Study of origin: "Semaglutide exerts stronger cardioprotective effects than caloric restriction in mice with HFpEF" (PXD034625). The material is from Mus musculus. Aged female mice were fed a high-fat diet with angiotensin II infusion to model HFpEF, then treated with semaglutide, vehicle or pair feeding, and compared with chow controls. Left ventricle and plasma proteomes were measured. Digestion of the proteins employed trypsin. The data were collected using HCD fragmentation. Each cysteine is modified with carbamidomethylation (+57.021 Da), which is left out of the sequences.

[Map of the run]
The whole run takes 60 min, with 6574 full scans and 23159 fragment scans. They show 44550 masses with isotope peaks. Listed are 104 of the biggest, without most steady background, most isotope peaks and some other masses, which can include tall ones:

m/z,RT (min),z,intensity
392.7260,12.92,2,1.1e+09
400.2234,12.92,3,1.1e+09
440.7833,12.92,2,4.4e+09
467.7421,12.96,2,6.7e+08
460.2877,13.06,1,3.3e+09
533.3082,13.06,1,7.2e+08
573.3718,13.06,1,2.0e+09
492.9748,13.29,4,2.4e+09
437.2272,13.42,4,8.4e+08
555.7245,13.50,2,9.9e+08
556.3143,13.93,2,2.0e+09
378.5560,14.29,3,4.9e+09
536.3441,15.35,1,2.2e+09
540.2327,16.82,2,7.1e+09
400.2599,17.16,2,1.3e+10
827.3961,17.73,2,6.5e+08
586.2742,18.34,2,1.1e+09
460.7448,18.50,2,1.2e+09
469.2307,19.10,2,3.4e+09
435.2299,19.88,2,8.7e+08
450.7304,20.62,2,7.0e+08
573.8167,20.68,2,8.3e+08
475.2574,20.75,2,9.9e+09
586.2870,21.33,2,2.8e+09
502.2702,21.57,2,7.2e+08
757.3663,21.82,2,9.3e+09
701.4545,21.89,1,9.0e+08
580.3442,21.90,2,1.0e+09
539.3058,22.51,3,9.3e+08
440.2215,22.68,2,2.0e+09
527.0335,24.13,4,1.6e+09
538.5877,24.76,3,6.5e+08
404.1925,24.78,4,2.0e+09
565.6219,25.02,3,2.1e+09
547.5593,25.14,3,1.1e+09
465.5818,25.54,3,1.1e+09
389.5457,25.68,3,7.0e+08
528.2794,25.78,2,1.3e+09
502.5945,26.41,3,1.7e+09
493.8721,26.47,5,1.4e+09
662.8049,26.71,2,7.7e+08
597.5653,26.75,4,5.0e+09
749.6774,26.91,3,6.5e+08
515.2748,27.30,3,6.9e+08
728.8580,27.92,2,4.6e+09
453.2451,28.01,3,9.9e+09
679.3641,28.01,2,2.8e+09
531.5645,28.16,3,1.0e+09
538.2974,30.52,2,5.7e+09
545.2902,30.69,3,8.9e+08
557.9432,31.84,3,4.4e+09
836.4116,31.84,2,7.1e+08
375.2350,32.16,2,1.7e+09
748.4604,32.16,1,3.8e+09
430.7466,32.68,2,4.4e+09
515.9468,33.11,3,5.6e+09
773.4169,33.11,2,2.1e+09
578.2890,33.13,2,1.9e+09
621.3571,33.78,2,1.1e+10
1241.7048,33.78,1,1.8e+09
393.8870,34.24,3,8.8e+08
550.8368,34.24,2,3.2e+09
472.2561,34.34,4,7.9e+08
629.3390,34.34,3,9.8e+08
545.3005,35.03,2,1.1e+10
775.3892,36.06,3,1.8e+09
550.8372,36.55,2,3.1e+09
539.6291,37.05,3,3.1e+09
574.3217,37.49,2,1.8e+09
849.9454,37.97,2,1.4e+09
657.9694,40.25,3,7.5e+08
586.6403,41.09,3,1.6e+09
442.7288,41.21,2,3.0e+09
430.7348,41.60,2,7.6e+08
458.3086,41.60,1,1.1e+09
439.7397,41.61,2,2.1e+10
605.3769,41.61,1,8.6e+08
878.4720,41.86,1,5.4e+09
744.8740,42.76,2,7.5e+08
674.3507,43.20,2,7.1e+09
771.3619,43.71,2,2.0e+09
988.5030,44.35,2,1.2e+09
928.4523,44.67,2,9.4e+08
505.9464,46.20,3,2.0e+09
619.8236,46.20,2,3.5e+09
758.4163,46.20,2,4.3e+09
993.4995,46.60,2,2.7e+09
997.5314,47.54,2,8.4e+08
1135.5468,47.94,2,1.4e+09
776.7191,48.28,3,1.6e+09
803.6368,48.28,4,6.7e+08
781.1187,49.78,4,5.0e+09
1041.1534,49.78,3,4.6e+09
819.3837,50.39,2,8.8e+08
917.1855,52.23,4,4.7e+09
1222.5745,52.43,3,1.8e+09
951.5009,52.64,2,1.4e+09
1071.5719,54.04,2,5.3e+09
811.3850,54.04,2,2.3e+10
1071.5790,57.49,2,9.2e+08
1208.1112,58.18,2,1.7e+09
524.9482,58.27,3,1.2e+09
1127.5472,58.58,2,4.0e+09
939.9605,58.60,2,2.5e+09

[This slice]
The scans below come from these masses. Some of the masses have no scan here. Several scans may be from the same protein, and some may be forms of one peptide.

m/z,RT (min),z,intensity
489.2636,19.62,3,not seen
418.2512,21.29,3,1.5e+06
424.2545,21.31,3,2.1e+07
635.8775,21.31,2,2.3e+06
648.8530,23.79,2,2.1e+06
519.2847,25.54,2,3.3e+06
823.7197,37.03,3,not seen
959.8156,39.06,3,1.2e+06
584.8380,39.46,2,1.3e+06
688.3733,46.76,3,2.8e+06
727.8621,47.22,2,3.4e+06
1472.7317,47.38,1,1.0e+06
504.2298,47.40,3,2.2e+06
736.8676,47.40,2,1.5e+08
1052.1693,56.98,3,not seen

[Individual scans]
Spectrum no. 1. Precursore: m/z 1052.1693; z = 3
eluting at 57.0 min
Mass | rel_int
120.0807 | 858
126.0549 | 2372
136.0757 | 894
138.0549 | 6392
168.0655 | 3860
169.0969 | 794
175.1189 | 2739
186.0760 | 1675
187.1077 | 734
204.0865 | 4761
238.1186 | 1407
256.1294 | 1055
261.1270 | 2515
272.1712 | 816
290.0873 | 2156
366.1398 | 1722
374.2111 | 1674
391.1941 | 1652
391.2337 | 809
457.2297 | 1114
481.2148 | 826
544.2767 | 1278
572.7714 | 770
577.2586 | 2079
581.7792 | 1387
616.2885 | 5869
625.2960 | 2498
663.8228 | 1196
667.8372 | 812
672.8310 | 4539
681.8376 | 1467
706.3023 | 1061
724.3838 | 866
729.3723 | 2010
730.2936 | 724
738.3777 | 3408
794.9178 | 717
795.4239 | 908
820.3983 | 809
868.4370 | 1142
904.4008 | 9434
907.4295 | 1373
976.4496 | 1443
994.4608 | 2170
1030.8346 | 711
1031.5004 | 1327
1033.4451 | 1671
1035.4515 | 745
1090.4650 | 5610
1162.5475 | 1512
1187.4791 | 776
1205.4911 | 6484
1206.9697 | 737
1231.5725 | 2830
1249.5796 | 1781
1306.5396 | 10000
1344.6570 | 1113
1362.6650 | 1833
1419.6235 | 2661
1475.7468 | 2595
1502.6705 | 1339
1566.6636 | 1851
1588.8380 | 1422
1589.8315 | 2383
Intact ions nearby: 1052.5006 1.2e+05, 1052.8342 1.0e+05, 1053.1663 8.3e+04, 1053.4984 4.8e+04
Sequence: AQGSHPELSSPASILIM[Oxidation]LTDGEPTEGETDR, probability 99%
From: Inter-alpha-trypsin inhibitor heavy chain H1 (Itih1, Q61702)
Peak identities:
1306.5396	y12
904.4008	y8
1205.4911	y11
616.2885	b13-H2O^2
1090.4650	y10
672.8310	b14-H2O^2
738.3777	b15^2
1231.5725	b13-H2O
175.1189	y1
1419.6235	y13
1475.7468	b15
261.1270	IM[Oxidation] internal
625.2960	b13^2
1589.8315	b16 M+1
994.4608	b10
577.2586	y5
729.3723	b15-H2O^2
1566.6636	y14
1362.6650	b14
1249.5796	b13
374.2111	LIM[Oxidation] internal
1033.4451	y9
391.1941	y3
1162.5475	b12
681.8376	b14^2
976.4496	b10-H2O
1588.8380	b16
238.1186	SPA-H2O internal
581.7792	b12^2
907.4295	b9
1502.6705	y14-CH4SO
868.4370	b17^2
1344.6570	b14-H2O
706.3023	y6
256.1294	SPA internal
795.4239	b16^2 M+1
481.2148	b5
820.3983	b8
169.0969	PA internal
1187.4791	y11-H2O
572.7714	b12-H2O^2
794.9178	b16^2
1030.8346	parent-CH4SO^3

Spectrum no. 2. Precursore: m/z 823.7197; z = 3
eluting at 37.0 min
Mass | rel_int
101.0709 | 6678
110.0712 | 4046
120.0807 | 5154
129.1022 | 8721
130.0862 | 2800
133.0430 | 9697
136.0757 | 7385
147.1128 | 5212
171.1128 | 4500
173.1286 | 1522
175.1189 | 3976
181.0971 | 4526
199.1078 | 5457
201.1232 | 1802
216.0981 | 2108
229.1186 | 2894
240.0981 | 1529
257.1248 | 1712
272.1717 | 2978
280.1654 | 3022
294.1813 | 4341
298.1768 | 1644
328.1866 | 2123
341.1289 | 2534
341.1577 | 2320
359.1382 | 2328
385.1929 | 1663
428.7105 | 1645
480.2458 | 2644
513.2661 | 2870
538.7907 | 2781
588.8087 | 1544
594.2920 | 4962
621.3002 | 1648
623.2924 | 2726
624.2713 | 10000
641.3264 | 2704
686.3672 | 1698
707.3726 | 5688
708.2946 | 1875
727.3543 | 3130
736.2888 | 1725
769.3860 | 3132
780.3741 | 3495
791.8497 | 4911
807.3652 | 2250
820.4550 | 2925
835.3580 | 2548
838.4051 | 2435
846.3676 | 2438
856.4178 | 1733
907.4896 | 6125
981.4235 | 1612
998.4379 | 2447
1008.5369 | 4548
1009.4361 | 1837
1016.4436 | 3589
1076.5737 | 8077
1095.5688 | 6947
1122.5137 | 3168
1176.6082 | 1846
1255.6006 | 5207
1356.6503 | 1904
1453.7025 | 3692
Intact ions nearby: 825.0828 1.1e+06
Sequence: PTVSQQQSCPTCSTSLLNGEFK, probability 99%
From: Inter-alpha-trypsin inhibitor heavy chain H1 (Itih1, Q61702)
Peak identities:
133.0430	imm. C(cam)
129.1022	y1-H2O
1095.5688	y10
101.0709	imm. Q
907.4896	y8
707.3726	y6
199.1078	b2
147.1128	y1
1255.6006	y11
120.0807	imm. F
594.2920	y5
1008.5369	y9
181.0971	b2-H2O
171.1128	a2
294.1813	y2
1453.7025	y13
1016.4436	b9
769.3860	b7
727.3543	y13^2
280.1654	b3-H2O
820.4550	y7
513.2661	b5
130.0862	y1-NH3
641.3264	b6
480.2458	y4
341.1289	CPT-H2O internal
998.4379	b9-H2O
838.4051	b8-H2O
359.1382	CPT internal
807.3652	y14^2
216.0981	SQ internal
1356.6503	y12
201.1232	TV internal
856.4178	b8
257.1248	QQ internal
298.1768	b3
173.1286	TV-CO internal

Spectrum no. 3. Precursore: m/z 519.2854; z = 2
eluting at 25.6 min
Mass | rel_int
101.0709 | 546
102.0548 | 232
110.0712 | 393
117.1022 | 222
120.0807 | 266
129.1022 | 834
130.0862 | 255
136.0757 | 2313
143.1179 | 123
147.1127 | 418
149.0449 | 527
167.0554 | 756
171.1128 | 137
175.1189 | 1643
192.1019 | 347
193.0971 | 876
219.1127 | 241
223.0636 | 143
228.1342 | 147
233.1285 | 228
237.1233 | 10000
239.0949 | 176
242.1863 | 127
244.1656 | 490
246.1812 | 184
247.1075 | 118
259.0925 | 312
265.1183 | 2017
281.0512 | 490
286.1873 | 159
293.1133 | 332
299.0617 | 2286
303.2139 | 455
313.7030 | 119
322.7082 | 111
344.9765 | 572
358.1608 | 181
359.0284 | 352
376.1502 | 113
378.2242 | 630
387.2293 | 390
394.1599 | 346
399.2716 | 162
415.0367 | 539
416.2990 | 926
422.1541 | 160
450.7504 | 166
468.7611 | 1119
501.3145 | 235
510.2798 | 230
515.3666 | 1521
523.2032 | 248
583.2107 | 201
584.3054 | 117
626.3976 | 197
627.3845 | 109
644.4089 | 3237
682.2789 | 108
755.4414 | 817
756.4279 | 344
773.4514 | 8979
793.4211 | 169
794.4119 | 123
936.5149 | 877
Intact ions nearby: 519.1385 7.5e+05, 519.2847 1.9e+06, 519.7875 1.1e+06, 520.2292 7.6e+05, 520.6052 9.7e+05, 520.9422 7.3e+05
Sequence: TYEEVLKR, probability 99%
From: Inter-alpha-trypsin inhibitor heavy chain H1 (Itih1, Q61702)
Peak identities:
237.1233	a2
773.4514	y6
644.4089	y5
136.0757	imm. Y
265.1183	b2
175.1189	y1
515.3666	y4
468.7611	y7^2
416.2990	y3
936.5149	y7
755.4414	y6-H2O
378.2242	y6-H2O^2
303.2139	y2
387.2293	y6^2
394.1599	b3
756.4279	y6-NH3
293.1133	YE internal
259.0925	EE internal
523.2032	b4
102.0548	imm. E
510.2798	parent-H2O^2
626.3976	y5-H2O
358.1608	EEV internal
399.2716	y3-NH3
422.1541	YEE internal
286.1873	y2-NH3
242.1863	LK internal
313.7030	y5-H2O^2
247.1075	b2-H2O
376.1502	b3-H2O
322.7082	y5^2
627.3845	y5-NH3

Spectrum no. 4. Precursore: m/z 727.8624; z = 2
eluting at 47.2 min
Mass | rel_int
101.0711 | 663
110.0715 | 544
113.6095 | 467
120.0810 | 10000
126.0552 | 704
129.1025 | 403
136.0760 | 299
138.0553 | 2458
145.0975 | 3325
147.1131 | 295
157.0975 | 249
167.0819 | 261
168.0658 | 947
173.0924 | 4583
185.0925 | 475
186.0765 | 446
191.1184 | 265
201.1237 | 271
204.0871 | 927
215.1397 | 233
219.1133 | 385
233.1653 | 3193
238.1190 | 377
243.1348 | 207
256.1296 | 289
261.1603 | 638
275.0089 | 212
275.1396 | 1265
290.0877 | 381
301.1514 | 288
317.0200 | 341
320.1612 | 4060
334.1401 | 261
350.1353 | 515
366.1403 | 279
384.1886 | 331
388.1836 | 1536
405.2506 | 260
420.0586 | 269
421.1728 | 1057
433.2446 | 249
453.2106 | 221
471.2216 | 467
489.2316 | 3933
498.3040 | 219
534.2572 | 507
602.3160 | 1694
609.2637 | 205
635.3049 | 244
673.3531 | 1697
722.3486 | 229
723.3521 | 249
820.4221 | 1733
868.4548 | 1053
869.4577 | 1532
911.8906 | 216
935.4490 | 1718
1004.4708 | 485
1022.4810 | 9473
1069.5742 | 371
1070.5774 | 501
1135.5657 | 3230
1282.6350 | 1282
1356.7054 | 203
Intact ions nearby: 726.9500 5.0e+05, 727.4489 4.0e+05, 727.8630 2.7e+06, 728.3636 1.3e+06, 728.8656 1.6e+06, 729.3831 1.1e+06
Sequence: TAFISDFAITSD[Dehydrated]GK, probability 80% or TAFISDFAITS[Dehydrated]DGK, probability 5%
The fragments leave the site open.
From: Inter-alpha-trypsin inhibitor heavy chain H1 (Itih1, Q61702)
Peak identities for the leading candidate:
120.0810	imm. F
1022.4810	y10
173.0924	b2
320.1612	b3
489.2316	y5
145.0975	a2
1135.5657	y11
233.1653	FI-CO internal
820.4221	y8
935.4490	y9
673.3531	y7
602.3160	y6
388.1836	y4
1282.6350	y12
421.1728	SDFA internal
261.1603	FI internal
350.1353	SDF internal
1004.4708	y10-H2O
471.2216	y5-H2O
129.1025	y1-H2O
219.1133	AF internal
147.1131	y1
301.1514	y3
201.1237	IS internal
191.1184	AF-CO internal
334.1401	DFA internal
405.2506	a4
433.2446	b4
635.3049	b6
215.1397	IT internal

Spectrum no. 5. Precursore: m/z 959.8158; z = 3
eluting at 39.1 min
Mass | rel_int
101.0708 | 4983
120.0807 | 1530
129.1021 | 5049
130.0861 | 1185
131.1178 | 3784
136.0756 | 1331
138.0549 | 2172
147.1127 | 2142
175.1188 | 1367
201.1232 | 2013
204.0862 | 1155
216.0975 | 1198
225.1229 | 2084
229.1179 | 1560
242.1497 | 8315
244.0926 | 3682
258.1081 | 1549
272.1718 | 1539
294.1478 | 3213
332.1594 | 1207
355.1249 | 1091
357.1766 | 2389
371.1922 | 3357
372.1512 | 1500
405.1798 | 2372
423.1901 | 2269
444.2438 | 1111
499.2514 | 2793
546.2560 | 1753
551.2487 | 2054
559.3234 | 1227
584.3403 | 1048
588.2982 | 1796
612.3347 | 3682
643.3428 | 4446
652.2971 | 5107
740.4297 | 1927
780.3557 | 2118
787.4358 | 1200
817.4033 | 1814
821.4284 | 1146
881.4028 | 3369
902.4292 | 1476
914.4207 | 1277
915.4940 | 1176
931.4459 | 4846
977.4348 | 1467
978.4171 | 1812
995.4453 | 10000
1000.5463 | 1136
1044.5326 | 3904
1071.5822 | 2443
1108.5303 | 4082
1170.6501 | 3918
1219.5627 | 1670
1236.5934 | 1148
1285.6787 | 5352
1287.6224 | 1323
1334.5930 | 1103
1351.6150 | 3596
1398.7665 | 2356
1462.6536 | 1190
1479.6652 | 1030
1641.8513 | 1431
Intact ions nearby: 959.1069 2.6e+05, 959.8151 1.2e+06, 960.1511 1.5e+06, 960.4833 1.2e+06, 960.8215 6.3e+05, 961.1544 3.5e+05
Sequence: LQEQLKPYAVDLQDQINTQTQEM[Oxidation]K, probability 75%
Peak identities:
995.4453	y8
242.1497	b2
1285.6787	b11
652.2971	y5
129.1021	y1-H2O
101.0708	imm. Q
931.4459	y8-CH4SO
643.3428	b11^2
1108.5303	y9
1170.6501	b10
1044.5326	y9-CH4SO
244.0926	QD internal
612.3347	b5
1351.6150	y11
881.4028	y7
371.1922	b3
294.1478	y2
499.2514	b4
1071.5822	b9
357.1766	DLQ internal
405.1798	y3-H2O
1398.7665	b12
423.1901	y3
147.1127	y1
780.3557	y6
225.1229	b2-NH3
551.2487	y4
201.1232	DL-CO internal
740.4297	b6
817.4033	y7-CH4SO
978.4171	y8-NH3
588.2982	y5-CH4SO
546.2560	y9-NH3^2
1219.5627	y10-NH3
229.1179	DL internal
258.1081	QE internal
372.1512	QDQ internal
977.4348	y8-H2O
1641.8513	b14
136.0756	imm. Y
1287.6224	y11-CH4SO
332.1594	PYA internal
216.0975	NT internal
1462.6536	y12-NH3
130.0861	y1-NH3
1236.5934	y10
821.4284	b14^2
1000.5463	b8
1334.5930	y11-NH3
584.3403	a5
1479.6652	y12

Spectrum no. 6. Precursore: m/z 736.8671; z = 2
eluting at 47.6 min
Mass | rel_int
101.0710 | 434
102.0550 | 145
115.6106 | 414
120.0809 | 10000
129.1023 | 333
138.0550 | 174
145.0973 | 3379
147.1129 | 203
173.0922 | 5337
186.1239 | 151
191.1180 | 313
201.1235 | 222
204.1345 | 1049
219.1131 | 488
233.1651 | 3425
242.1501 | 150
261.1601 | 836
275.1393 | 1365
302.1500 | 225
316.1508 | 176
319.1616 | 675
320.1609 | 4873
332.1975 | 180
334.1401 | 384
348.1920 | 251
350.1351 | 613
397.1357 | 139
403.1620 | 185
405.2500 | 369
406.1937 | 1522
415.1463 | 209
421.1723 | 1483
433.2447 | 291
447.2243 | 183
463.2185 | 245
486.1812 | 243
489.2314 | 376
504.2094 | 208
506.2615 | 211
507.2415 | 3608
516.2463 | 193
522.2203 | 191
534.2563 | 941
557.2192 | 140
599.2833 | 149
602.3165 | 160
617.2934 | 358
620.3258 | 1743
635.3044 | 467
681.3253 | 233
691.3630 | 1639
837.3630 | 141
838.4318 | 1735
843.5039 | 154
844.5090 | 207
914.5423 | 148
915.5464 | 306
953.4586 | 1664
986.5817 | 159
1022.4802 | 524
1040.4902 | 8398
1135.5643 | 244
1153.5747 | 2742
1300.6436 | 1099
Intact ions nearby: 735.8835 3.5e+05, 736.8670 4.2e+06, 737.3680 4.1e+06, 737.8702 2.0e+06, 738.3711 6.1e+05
Sequence: TAFISDFAITSDGK, probability 99%
From: Inter-alpha-trypsin inhibitor heavy chain H1 (Itih1, Q61702)
Peak identities:
120.0809	imm. F
1040.4902	y10
173.0922	b2
320.1609	b3
507.2415	y5
233.1651	FI-CO internal
145.0973	a2
1153.5747	y11
620.3258	y6
838.4318	y8
953.4586	y9
691.3630	y7
406.1937	y4
421.1723	SDFA internal
1300.6436	y12
204.1345	y2
261.1601	FI internal
319.1616	y3
350.1351	SDF internal
1022.4802	y10-H2O
219.1131	AF internal
635.3044	b6
334.1401	DFA internal
489.2314	y5-H2O
405.2500	a4
617.2934	b6-H2O
129.1023	y1-H2O
191.1180	AF-CO internal
433.2447	b4
348.1920	FIS internal
463.2185	FISD internal
1135.5643	y11-H2O
302.1500	b3-H2O
201.1235	IS internal
147.1129	y1
447.2243	DFAI internal
332.1975	AFI internal
316.1508	ISD internal
602.3165	y6-H2O
186.1239	y2-H2O

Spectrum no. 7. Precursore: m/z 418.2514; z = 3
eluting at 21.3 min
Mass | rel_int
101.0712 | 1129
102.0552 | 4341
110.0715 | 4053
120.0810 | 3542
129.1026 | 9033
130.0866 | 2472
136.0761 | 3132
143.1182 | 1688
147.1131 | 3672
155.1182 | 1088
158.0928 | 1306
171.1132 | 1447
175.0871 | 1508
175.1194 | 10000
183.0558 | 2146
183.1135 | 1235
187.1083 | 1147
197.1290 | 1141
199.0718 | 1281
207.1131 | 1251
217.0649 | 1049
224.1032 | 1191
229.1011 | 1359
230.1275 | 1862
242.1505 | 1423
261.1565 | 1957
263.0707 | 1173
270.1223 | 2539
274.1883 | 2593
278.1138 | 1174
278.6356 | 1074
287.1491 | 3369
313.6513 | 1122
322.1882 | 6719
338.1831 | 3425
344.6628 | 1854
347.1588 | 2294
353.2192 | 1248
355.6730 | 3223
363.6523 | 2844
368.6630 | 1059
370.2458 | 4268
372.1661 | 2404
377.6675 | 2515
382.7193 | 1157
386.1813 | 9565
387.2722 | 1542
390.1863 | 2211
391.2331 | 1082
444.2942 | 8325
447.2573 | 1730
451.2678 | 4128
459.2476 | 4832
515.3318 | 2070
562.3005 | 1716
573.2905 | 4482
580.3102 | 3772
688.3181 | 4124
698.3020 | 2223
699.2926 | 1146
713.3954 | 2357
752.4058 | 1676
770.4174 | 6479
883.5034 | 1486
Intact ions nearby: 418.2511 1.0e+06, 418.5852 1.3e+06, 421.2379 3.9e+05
Sequence: KAAVLGES[Dehydrated]AGLVR, probability 60% or KAAVLGE[Dehydrated]SAGLVR, probability 30%
The fragments leave the site open.
From: Inter-alpha-trypsin inhibitor heavy chain H1 (Itih1, Q61702)
Peak identities for the leading candidate:
175.1194	y1
444.2942	y4
770.4174	y8
102.0552	imm. E
370.2458	b4
274.1883	y2
713.3954	y7
515.3318	y5
752.4058	y8-H2O
387.2722	y3
883.5034	y9
242.1505	AAV internal
158.0928	y1-NH3
353.2192	b4-NH3
183.1135	b2-NH3

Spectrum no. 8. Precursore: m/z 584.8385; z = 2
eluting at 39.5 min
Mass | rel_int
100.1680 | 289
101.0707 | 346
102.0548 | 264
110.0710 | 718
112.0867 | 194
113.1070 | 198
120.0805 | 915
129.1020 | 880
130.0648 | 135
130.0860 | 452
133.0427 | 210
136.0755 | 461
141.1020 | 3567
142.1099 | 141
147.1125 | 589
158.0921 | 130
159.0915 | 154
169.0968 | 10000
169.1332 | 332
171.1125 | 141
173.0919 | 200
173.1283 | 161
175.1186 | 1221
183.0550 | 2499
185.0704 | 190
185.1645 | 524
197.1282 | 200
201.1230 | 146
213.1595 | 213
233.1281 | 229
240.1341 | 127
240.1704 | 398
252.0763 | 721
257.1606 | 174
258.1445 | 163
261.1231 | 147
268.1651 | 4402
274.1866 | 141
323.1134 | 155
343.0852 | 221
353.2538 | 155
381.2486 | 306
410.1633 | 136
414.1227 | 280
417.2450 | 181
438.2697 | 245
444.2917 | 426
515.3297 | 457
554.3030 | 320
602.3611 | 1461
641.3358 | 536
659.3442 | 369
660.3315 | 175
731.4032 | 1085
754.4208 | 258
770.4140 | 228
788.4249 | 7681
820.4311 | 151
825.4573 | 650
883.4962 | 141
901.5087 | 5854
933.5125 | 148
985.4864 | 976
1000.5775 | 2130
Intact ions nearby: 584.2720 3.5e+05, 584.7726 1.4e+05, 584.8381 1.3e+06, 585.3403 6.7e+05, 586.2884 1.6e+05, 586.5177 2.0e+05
Sequence: [Delta:H(2)C(2)]-AAVLGESAGLVR, probability 85%
From: Inter-alpha-trypsin inhibitor heavy chain H1 (Itih1, Q61702)
Peak identities:
169.0968	b2
788.4249	y8
901.5087	y9
268.1651	b3
141.1020	a2
1000.5775	y10
602.3611	y6
175.1186	y1
731.4032	y7
185.1645	VL-CO internal
515.3297	y5
444.2917	y4
240.1704	a3
381.2486	b4
102.0548	imm. E
438.2697	b5
770.4140	y8-H2O
213.1595	VL internal
112.0867	imm. R-NH3
257.1606	y2-NH3
353.2538	a4
171.1125	AV internal
274.1866	y2
883.4962	y9-H2O
158.0921	y1-NH3

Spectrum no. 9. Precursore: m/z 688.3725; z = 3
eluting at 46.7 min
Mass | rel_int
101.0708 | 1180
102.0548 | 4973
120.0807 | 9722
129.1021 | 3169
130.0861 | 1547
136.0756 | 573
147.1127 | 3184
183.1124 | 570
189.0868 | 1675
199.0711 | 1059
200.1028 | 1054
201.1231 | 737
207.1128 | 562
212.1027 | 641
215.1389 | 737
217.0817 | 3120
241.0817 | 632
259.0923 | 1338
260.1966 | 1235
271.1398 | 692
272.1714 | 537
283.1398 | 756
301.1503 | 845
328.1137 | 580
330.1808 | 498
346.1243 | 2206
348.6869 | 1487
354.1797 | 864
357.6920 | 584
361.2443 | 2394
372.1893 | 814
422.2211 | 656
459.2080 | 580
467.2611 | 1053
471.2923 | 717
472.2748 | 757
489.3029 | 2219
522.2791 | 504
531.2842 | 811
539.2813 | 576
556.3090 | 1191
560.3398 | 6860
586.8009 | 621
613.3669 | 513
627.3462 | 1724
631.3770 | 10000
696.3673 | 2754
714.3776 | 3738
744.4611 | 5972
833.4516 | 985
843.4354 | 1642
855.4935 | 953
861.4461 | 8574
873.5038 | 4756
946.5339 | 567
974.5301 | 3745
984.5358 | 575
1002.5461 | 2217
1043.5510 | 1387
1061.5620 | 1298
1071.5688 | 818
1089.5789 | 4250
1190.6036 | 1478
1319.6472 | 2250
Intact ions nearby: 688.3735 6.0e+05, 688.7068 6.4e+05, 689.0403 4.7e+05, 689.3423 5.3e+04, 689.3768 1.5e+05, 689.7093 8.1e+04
Sequence: KLDAQASFLSEELAAQTIK, probability 99%
From: Inter-alpha-trypsin inhibitor heavy chain H1 (Itih1, Q61702)
Peak identities:
631.3770	y6
120.0807	imm. F
861.4461	b8
560.3398	y5
744.4611	y7
102.0548	imm. E
873.5038	y8
1089.5789	y10
974.5301	b9
714.3776	b7
147.1127	y1
129.1021	y1-H2O
217.0817	SE internal
696.3673	b7-H2O
361.2443	y3
1319.6472	b12
489.3029	y4
1002.5461	y9
346.1243	SEE internal
627.3462	b6
189.0868	SE-CO internal
843.4354	b8-H2O
130.0861	y1-NH3
348.6869	b7-H2O^2
1190.6036	b11
1043.5510	b10-H2O
259.0923	EE internal
1061.5620	b10
260.1966	y2
556.3090	b5
101.0708	imm. Q
199.0711	SE-H2O internal
200.1028	AQ internal
833.4516	a8
855.4935	y8-H2O
301.1503	AQT internal
1071.5688	y10-H2O
372.1893	AAQT internal
531.2842	b10^2
472.2748	y4-NH3
283.1398	AQT-H2O internal
201.1231	LS internal
215.1389	TI internal
471.2923	y4-H2O
271.1398	AQA internal
422.2211	b8-H2O^2
241.0817	EE-H2O internal
586.8009	b11-H2O^2
357.6920	b7^2
459.2080	LSEE internal
328.1137	SEE-H2O internal
539.2813	b5-NH3
984.5358	y9-H2O
183.1124	LS-H2O internal
946.5339	a9
613.3669	y6-H2O
522.2791	b10-H2O^2

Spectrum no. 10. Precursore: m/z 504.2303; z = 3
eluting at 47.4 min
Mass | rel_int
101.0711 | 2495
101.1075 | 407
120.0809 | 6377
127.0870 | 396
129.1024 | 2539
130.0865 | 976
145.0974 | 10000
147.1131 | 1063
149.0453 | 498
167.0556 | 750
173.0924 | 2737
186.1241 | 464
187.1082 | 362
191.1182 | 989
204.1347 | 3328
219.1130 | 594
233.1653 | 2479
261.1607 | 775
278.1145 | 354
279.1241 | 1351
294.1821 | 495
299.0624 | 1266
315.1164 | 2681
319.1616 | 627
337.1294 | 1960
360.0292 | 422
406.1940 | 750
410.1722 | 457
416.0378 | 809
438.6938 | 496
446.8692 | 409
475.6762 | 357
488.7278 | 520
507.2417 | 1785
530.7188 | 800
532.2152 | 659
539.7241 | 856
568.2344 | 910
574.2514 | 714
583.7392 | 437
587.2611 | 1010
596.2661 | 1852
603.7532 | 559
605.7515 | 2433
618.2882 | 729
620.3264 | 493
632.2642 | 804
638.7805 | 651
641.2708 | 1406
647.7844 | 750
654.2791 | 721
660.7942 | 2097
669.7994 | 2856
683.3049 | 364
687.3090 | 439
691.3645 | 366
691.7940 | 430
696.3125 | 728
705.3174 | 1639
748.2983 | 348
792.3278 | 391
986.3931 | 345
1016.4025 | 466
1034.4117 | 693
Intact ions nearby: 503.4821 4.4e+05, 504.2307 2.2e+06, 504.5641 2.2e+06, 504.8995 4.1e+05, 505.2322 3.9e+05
Relative to scan 6, the neutral mass is about 37.95 Da heavier. Recurring here: that scan's b2, y1, y2, y3, y4, y5, y6 and y7.
Sequence: TAFISDFAITSDGK and a calcium ion in place of two protons (+37.947 Da), position not fixed by the fragments, probability 90%
From: Inter-alpha-trypsin inhibitor heavy chain H1 (Itih1, Q61702)
Peak identities:
145.0974	a2
120.0809	imm. F
204.1347	y2
669.7994	y12^2
173.0924	b2
129.1024	y1-H2O
233.1653	FI-CO internal
660.7942	y12-H2O^2
596.2661	y11^2
507.2417	y5
705.3174	y13^2
147.1131	y1
587.2611	y11-H2O^2
191.1182	AF-CO internal
130.0865	y1-NH3
539.7241	y10^2
530.7188	y10-H2O^2
261.1607	FI internal
406.1940	y4
696.3125	y13-H2O^2
319.1616	y3
219.1130	AF internal
620.3264	y6
186.1241	y2-H2O
446.8692	y12^3
101.1075	imm. K
691.3645	y7
187.1082	y2-NH3

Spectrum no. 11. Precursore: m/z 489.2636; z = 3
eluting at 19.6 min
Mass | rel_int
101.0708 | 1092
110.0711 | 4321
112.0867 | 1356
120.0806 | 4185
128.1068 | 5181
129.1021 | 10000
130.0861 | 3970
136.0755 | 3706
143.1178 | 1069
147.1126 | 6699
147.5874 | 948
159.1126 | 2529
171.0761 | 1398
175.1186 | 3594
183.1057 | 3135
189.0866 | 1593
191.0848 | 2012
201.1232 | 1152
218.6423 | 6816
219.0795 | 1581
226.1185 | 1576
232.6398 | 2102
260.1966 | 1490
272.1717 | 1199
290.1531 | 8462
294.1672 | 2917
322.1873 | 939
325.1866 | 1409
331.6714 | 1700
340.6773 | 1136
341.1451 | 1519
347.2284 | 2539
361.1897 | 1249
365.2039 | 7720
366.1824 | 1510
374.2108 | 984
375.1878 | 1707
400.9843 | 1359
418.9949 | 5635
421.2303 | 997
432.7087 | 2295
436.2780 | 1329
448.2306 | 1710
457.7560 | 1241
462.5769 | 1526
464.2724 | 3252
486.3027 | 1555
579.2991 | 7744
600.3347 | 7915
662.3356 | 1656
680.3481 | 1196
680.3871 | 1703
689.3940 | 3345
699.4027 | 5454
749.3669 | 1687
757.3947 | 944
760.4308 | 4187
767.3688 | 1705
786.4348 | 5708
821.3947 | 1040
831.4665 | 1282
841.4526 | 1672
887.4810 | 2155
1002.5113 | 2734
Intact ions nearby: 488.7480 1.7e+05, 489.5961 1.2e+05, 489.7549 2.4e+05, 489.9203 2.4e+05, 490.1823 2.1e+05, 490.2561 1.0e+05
Sequence: RHAVDTSVN[Ammonia-loss]GVSIK, probability 70%
From: Inter-alpha-trypsin inhibitor heavy chain H1 (Itih1, Q61702), if the peptide is right
Peak identities:
129.1021	y1-H2O
290.1531	b5^2
600.3347	y6
579.2991	b5
365.2039	b3
147.1126	y1
786.4348	y8
699.4027	y7
110.0711	imm. H
130.0861	y1-NH3
464.2724	b4
183.1057	b3^2
294.1672	b2
1002.5113	y10
347.2284	y3
887.4810	y9
232.6398	b4^2
375.1878	b7-H2O^2
331.6714	b6-H2O^2
749.3669	b7-H2O
662.3356	b6-H2O
189.0866	TS internal
341.1451	SVN[Ammonia-loss]G internal
260.1966	y2
171.0761	TS-H2O internal
112.0867	imm. R-NH3
436.2780	a4
680.3481	b6
201.1232	SI internal
340.6773	b6^2
147.5874	b2^2

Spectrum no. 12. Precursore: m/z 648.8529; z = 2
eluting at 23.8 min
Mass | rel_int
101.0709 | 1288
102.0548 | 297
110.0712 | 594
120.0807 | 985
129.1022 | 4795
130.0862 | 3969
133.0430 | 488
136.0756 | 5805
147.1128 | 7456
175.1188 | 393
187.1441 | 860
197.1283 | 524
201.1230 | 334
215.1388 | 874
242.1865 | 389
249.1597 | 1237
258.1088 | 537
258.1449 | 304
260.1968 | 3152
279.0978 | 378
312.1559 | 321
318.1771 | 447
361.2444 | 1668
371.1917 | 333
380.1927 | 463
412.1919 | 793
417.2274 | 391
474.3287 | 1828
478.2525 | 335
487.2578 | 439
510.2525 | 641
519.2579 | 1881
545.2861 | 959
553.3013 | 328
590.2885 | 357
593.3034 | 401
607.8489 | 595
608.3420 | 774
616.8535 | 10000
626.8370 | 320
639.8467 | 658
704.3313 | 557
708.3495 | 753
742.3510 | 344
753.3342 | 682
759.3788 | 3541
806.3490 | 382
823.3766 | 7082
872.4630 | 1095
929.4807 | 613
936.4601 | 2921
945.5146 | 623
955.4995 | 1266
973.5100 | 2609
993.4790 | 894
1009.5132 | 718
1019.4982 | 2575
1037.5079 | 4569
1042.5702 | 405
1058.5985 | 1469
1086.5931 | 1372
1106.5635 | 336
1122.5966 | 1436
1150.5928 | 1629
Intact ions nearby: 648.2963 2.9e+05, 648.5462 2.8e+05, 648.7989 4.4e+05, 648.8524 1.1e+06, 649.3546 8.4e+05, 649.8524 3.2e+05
Sequence: RLM[Oxidation]QYDITIK, probability 99%
From: Inter-alpha-trypsin inhibitor heavy chain H1 (Itih1, Q61702)
Peak identities:
616.8535	parent-CH4SO^2
147.1128	y1
823.3766	b6
136.0756	imm. Y
129.1022	y1-H2O
1037.5079	b8
130.0862	y1-NH3
759.3788	b6-CH4SO
260.1968	y2
936.4601	b7
973.5100	b8-CH4SO
1019.4982	b8-H2O
519.2579	b8^2
474.3287	y4
361.2444	y3
1150.5928	b9
1122.5966	a9
1086.5931	b9-CH4SO
101.0709	imm. Q
872.4630	b7-CH4SO
545.2861	b4
215.1388	IT internal
187.1441	IT-CO internal
412.1919	b6^2
708.3495	b5
1009.5132	a8
639.8467	parent-H2O^2
510.2525	b8-H2O^2
197.1283	IT-H2O internal
417.2274	b3
242.1865	y2-H2O
806.3490	b6-NH3
279.0978	YD internal

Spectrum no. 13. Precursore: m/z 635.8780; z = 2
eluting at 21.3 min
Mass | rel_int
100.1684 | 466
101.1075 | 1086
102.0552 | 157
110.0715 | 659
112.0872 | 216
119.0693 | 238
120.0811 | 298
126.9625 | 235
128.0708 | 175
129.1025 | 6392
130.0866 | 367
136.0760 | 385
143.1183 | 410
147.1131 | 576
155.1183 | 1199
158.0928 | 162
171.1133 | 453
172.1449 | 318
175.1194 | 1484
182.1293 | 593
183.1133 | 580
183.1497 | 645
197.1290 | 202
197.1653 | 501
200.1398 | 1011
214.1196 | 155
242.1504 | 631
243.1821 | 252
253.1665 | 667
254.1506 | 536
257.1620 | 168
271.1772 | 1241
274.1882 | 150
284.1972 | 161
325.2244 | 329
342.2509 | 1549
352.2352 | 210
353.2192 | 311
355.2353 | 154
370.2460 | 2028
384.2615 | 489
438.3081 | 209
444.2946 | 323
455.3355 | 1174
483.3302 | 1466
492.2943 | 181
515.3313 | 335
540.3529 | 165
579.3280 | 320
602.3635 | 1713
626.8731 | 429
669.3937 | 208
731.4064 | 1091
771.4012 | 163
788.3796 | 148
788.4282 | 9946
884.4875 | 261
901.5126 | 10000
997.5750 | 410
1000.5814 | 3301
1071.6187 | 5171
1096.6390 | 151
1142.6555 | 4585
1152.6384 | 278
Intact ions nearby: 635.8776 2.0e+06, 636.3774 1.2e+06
Against scan 8, this peptide measures about 102.08 Da heavier. The peaks in common include that scan's y2, y4, y5, y6, y7, y8, y9 and y10. Shifted by that mass: scan 8's b2 to 271.1772 (b3 here), b3 to 370.2460 (b4 here), b4 to 483.3302 (b5 here), b5 to 540.3529 (b6 here).
Sequence: KAAVLGESAGLVR, probability 99%
From: Inter-alpha-trypsin inhibitor heavy chain H1 (Itih1, Q61702)
Peak identities:
901.5126	y9
788.4282	y8
1071.6187	y11
1142.6555	y12
1000.5814	y10
370.2460	b4
602.3635	y6
342.2509	a4
175.1194	y1
483.3302	b5
271.1772	b3
455.3355	a5
731.4064	y7
101.1075	a1
200.1398	b2
253.1665	b3-H2O
242.1504	AAV internal
182.1293	b2-H2O
183.1133	b2-NH3
254.1506	b3-NH3
171.1133	AV internal
626.8731	parent-H2O^2
143.1183	AV-CO internal
997.5750	b11
515.3313	y5
444.2946	y4
172.1449	a2
353.2192	b4-NH3
884.4875	b10
243.1821	a3
112.0872	imm. R-NH3
352.2352	b4-H2O
669.3937	b7
257.1620	y2-NH3
540.3529	b6
771.4012	y8-NH3
158.0928	y1-NH3
284.1972	AVL internal
102.0552	imm. E
355.2353	AAVL internal
1096.6390	b12
274.1882	y2

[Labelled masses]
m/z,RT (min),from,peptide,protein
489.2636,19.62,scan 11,RHAVDTSVN[Ammonia-loss]GVSIK (uncertain),"Itih1, if the peptide is right"
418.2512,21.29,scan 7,KAAVLGES[Dehydrated]AGLVR (site uncertain),Itih1
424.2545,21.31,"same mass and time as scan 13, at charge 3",KAAVLGESAGLVR,Itih1
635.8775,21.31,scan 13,KAAVLGESAGLVR,Itih1
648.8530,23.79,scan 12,RLM[Oxidation]QYDITIK,Itih1
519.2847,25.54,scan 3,TYEEVLKR,Itih1
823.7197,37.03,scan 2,PTVSQQQSCPTCSTSLLNGEFK,Itih1
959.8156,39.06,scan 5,LQEQLKPYAVDLQDQINTQTQEM[Oxidation]K (uncertain),-
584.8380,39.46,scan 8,[Delta:H(2)C(2)]-AAVLGESAGLVR,Itih1
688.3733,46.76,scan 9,KLDAQASFLSEELAAQTIK,Itih1
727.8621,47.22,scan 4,TAFISDFAITSD[Dehydrated]GK (site uncertain),Itih1
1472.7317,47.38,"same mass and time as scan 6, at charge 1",TAFISDFAITSDGK,Itih1
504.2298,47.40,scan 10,"TAFISDFAITSDGK and a calcium ion in place of two protons (+37.947 Da), position not fixed by the fragments",Itih1
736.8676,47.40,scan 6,TAFISDFAITSDGK,Itih1
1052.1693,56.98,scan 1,AQGSHPELSSPASILIM[Oxidation]LTDGEPTEGETDR,Itih1

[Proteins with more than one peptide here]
- Scans 1, 2, 3, 4, 6, 7, 8, 9, 10, 12 and 13: 8 peptides of Inter-alpha-trypsin inhibitor heavy chain H1 (Itih1, Q61702). These scans cover residues 91-104, 122-134, 160-177, 201-219, 233-254 and 381-410 of its 907 residues. Scan 11 may belong here too.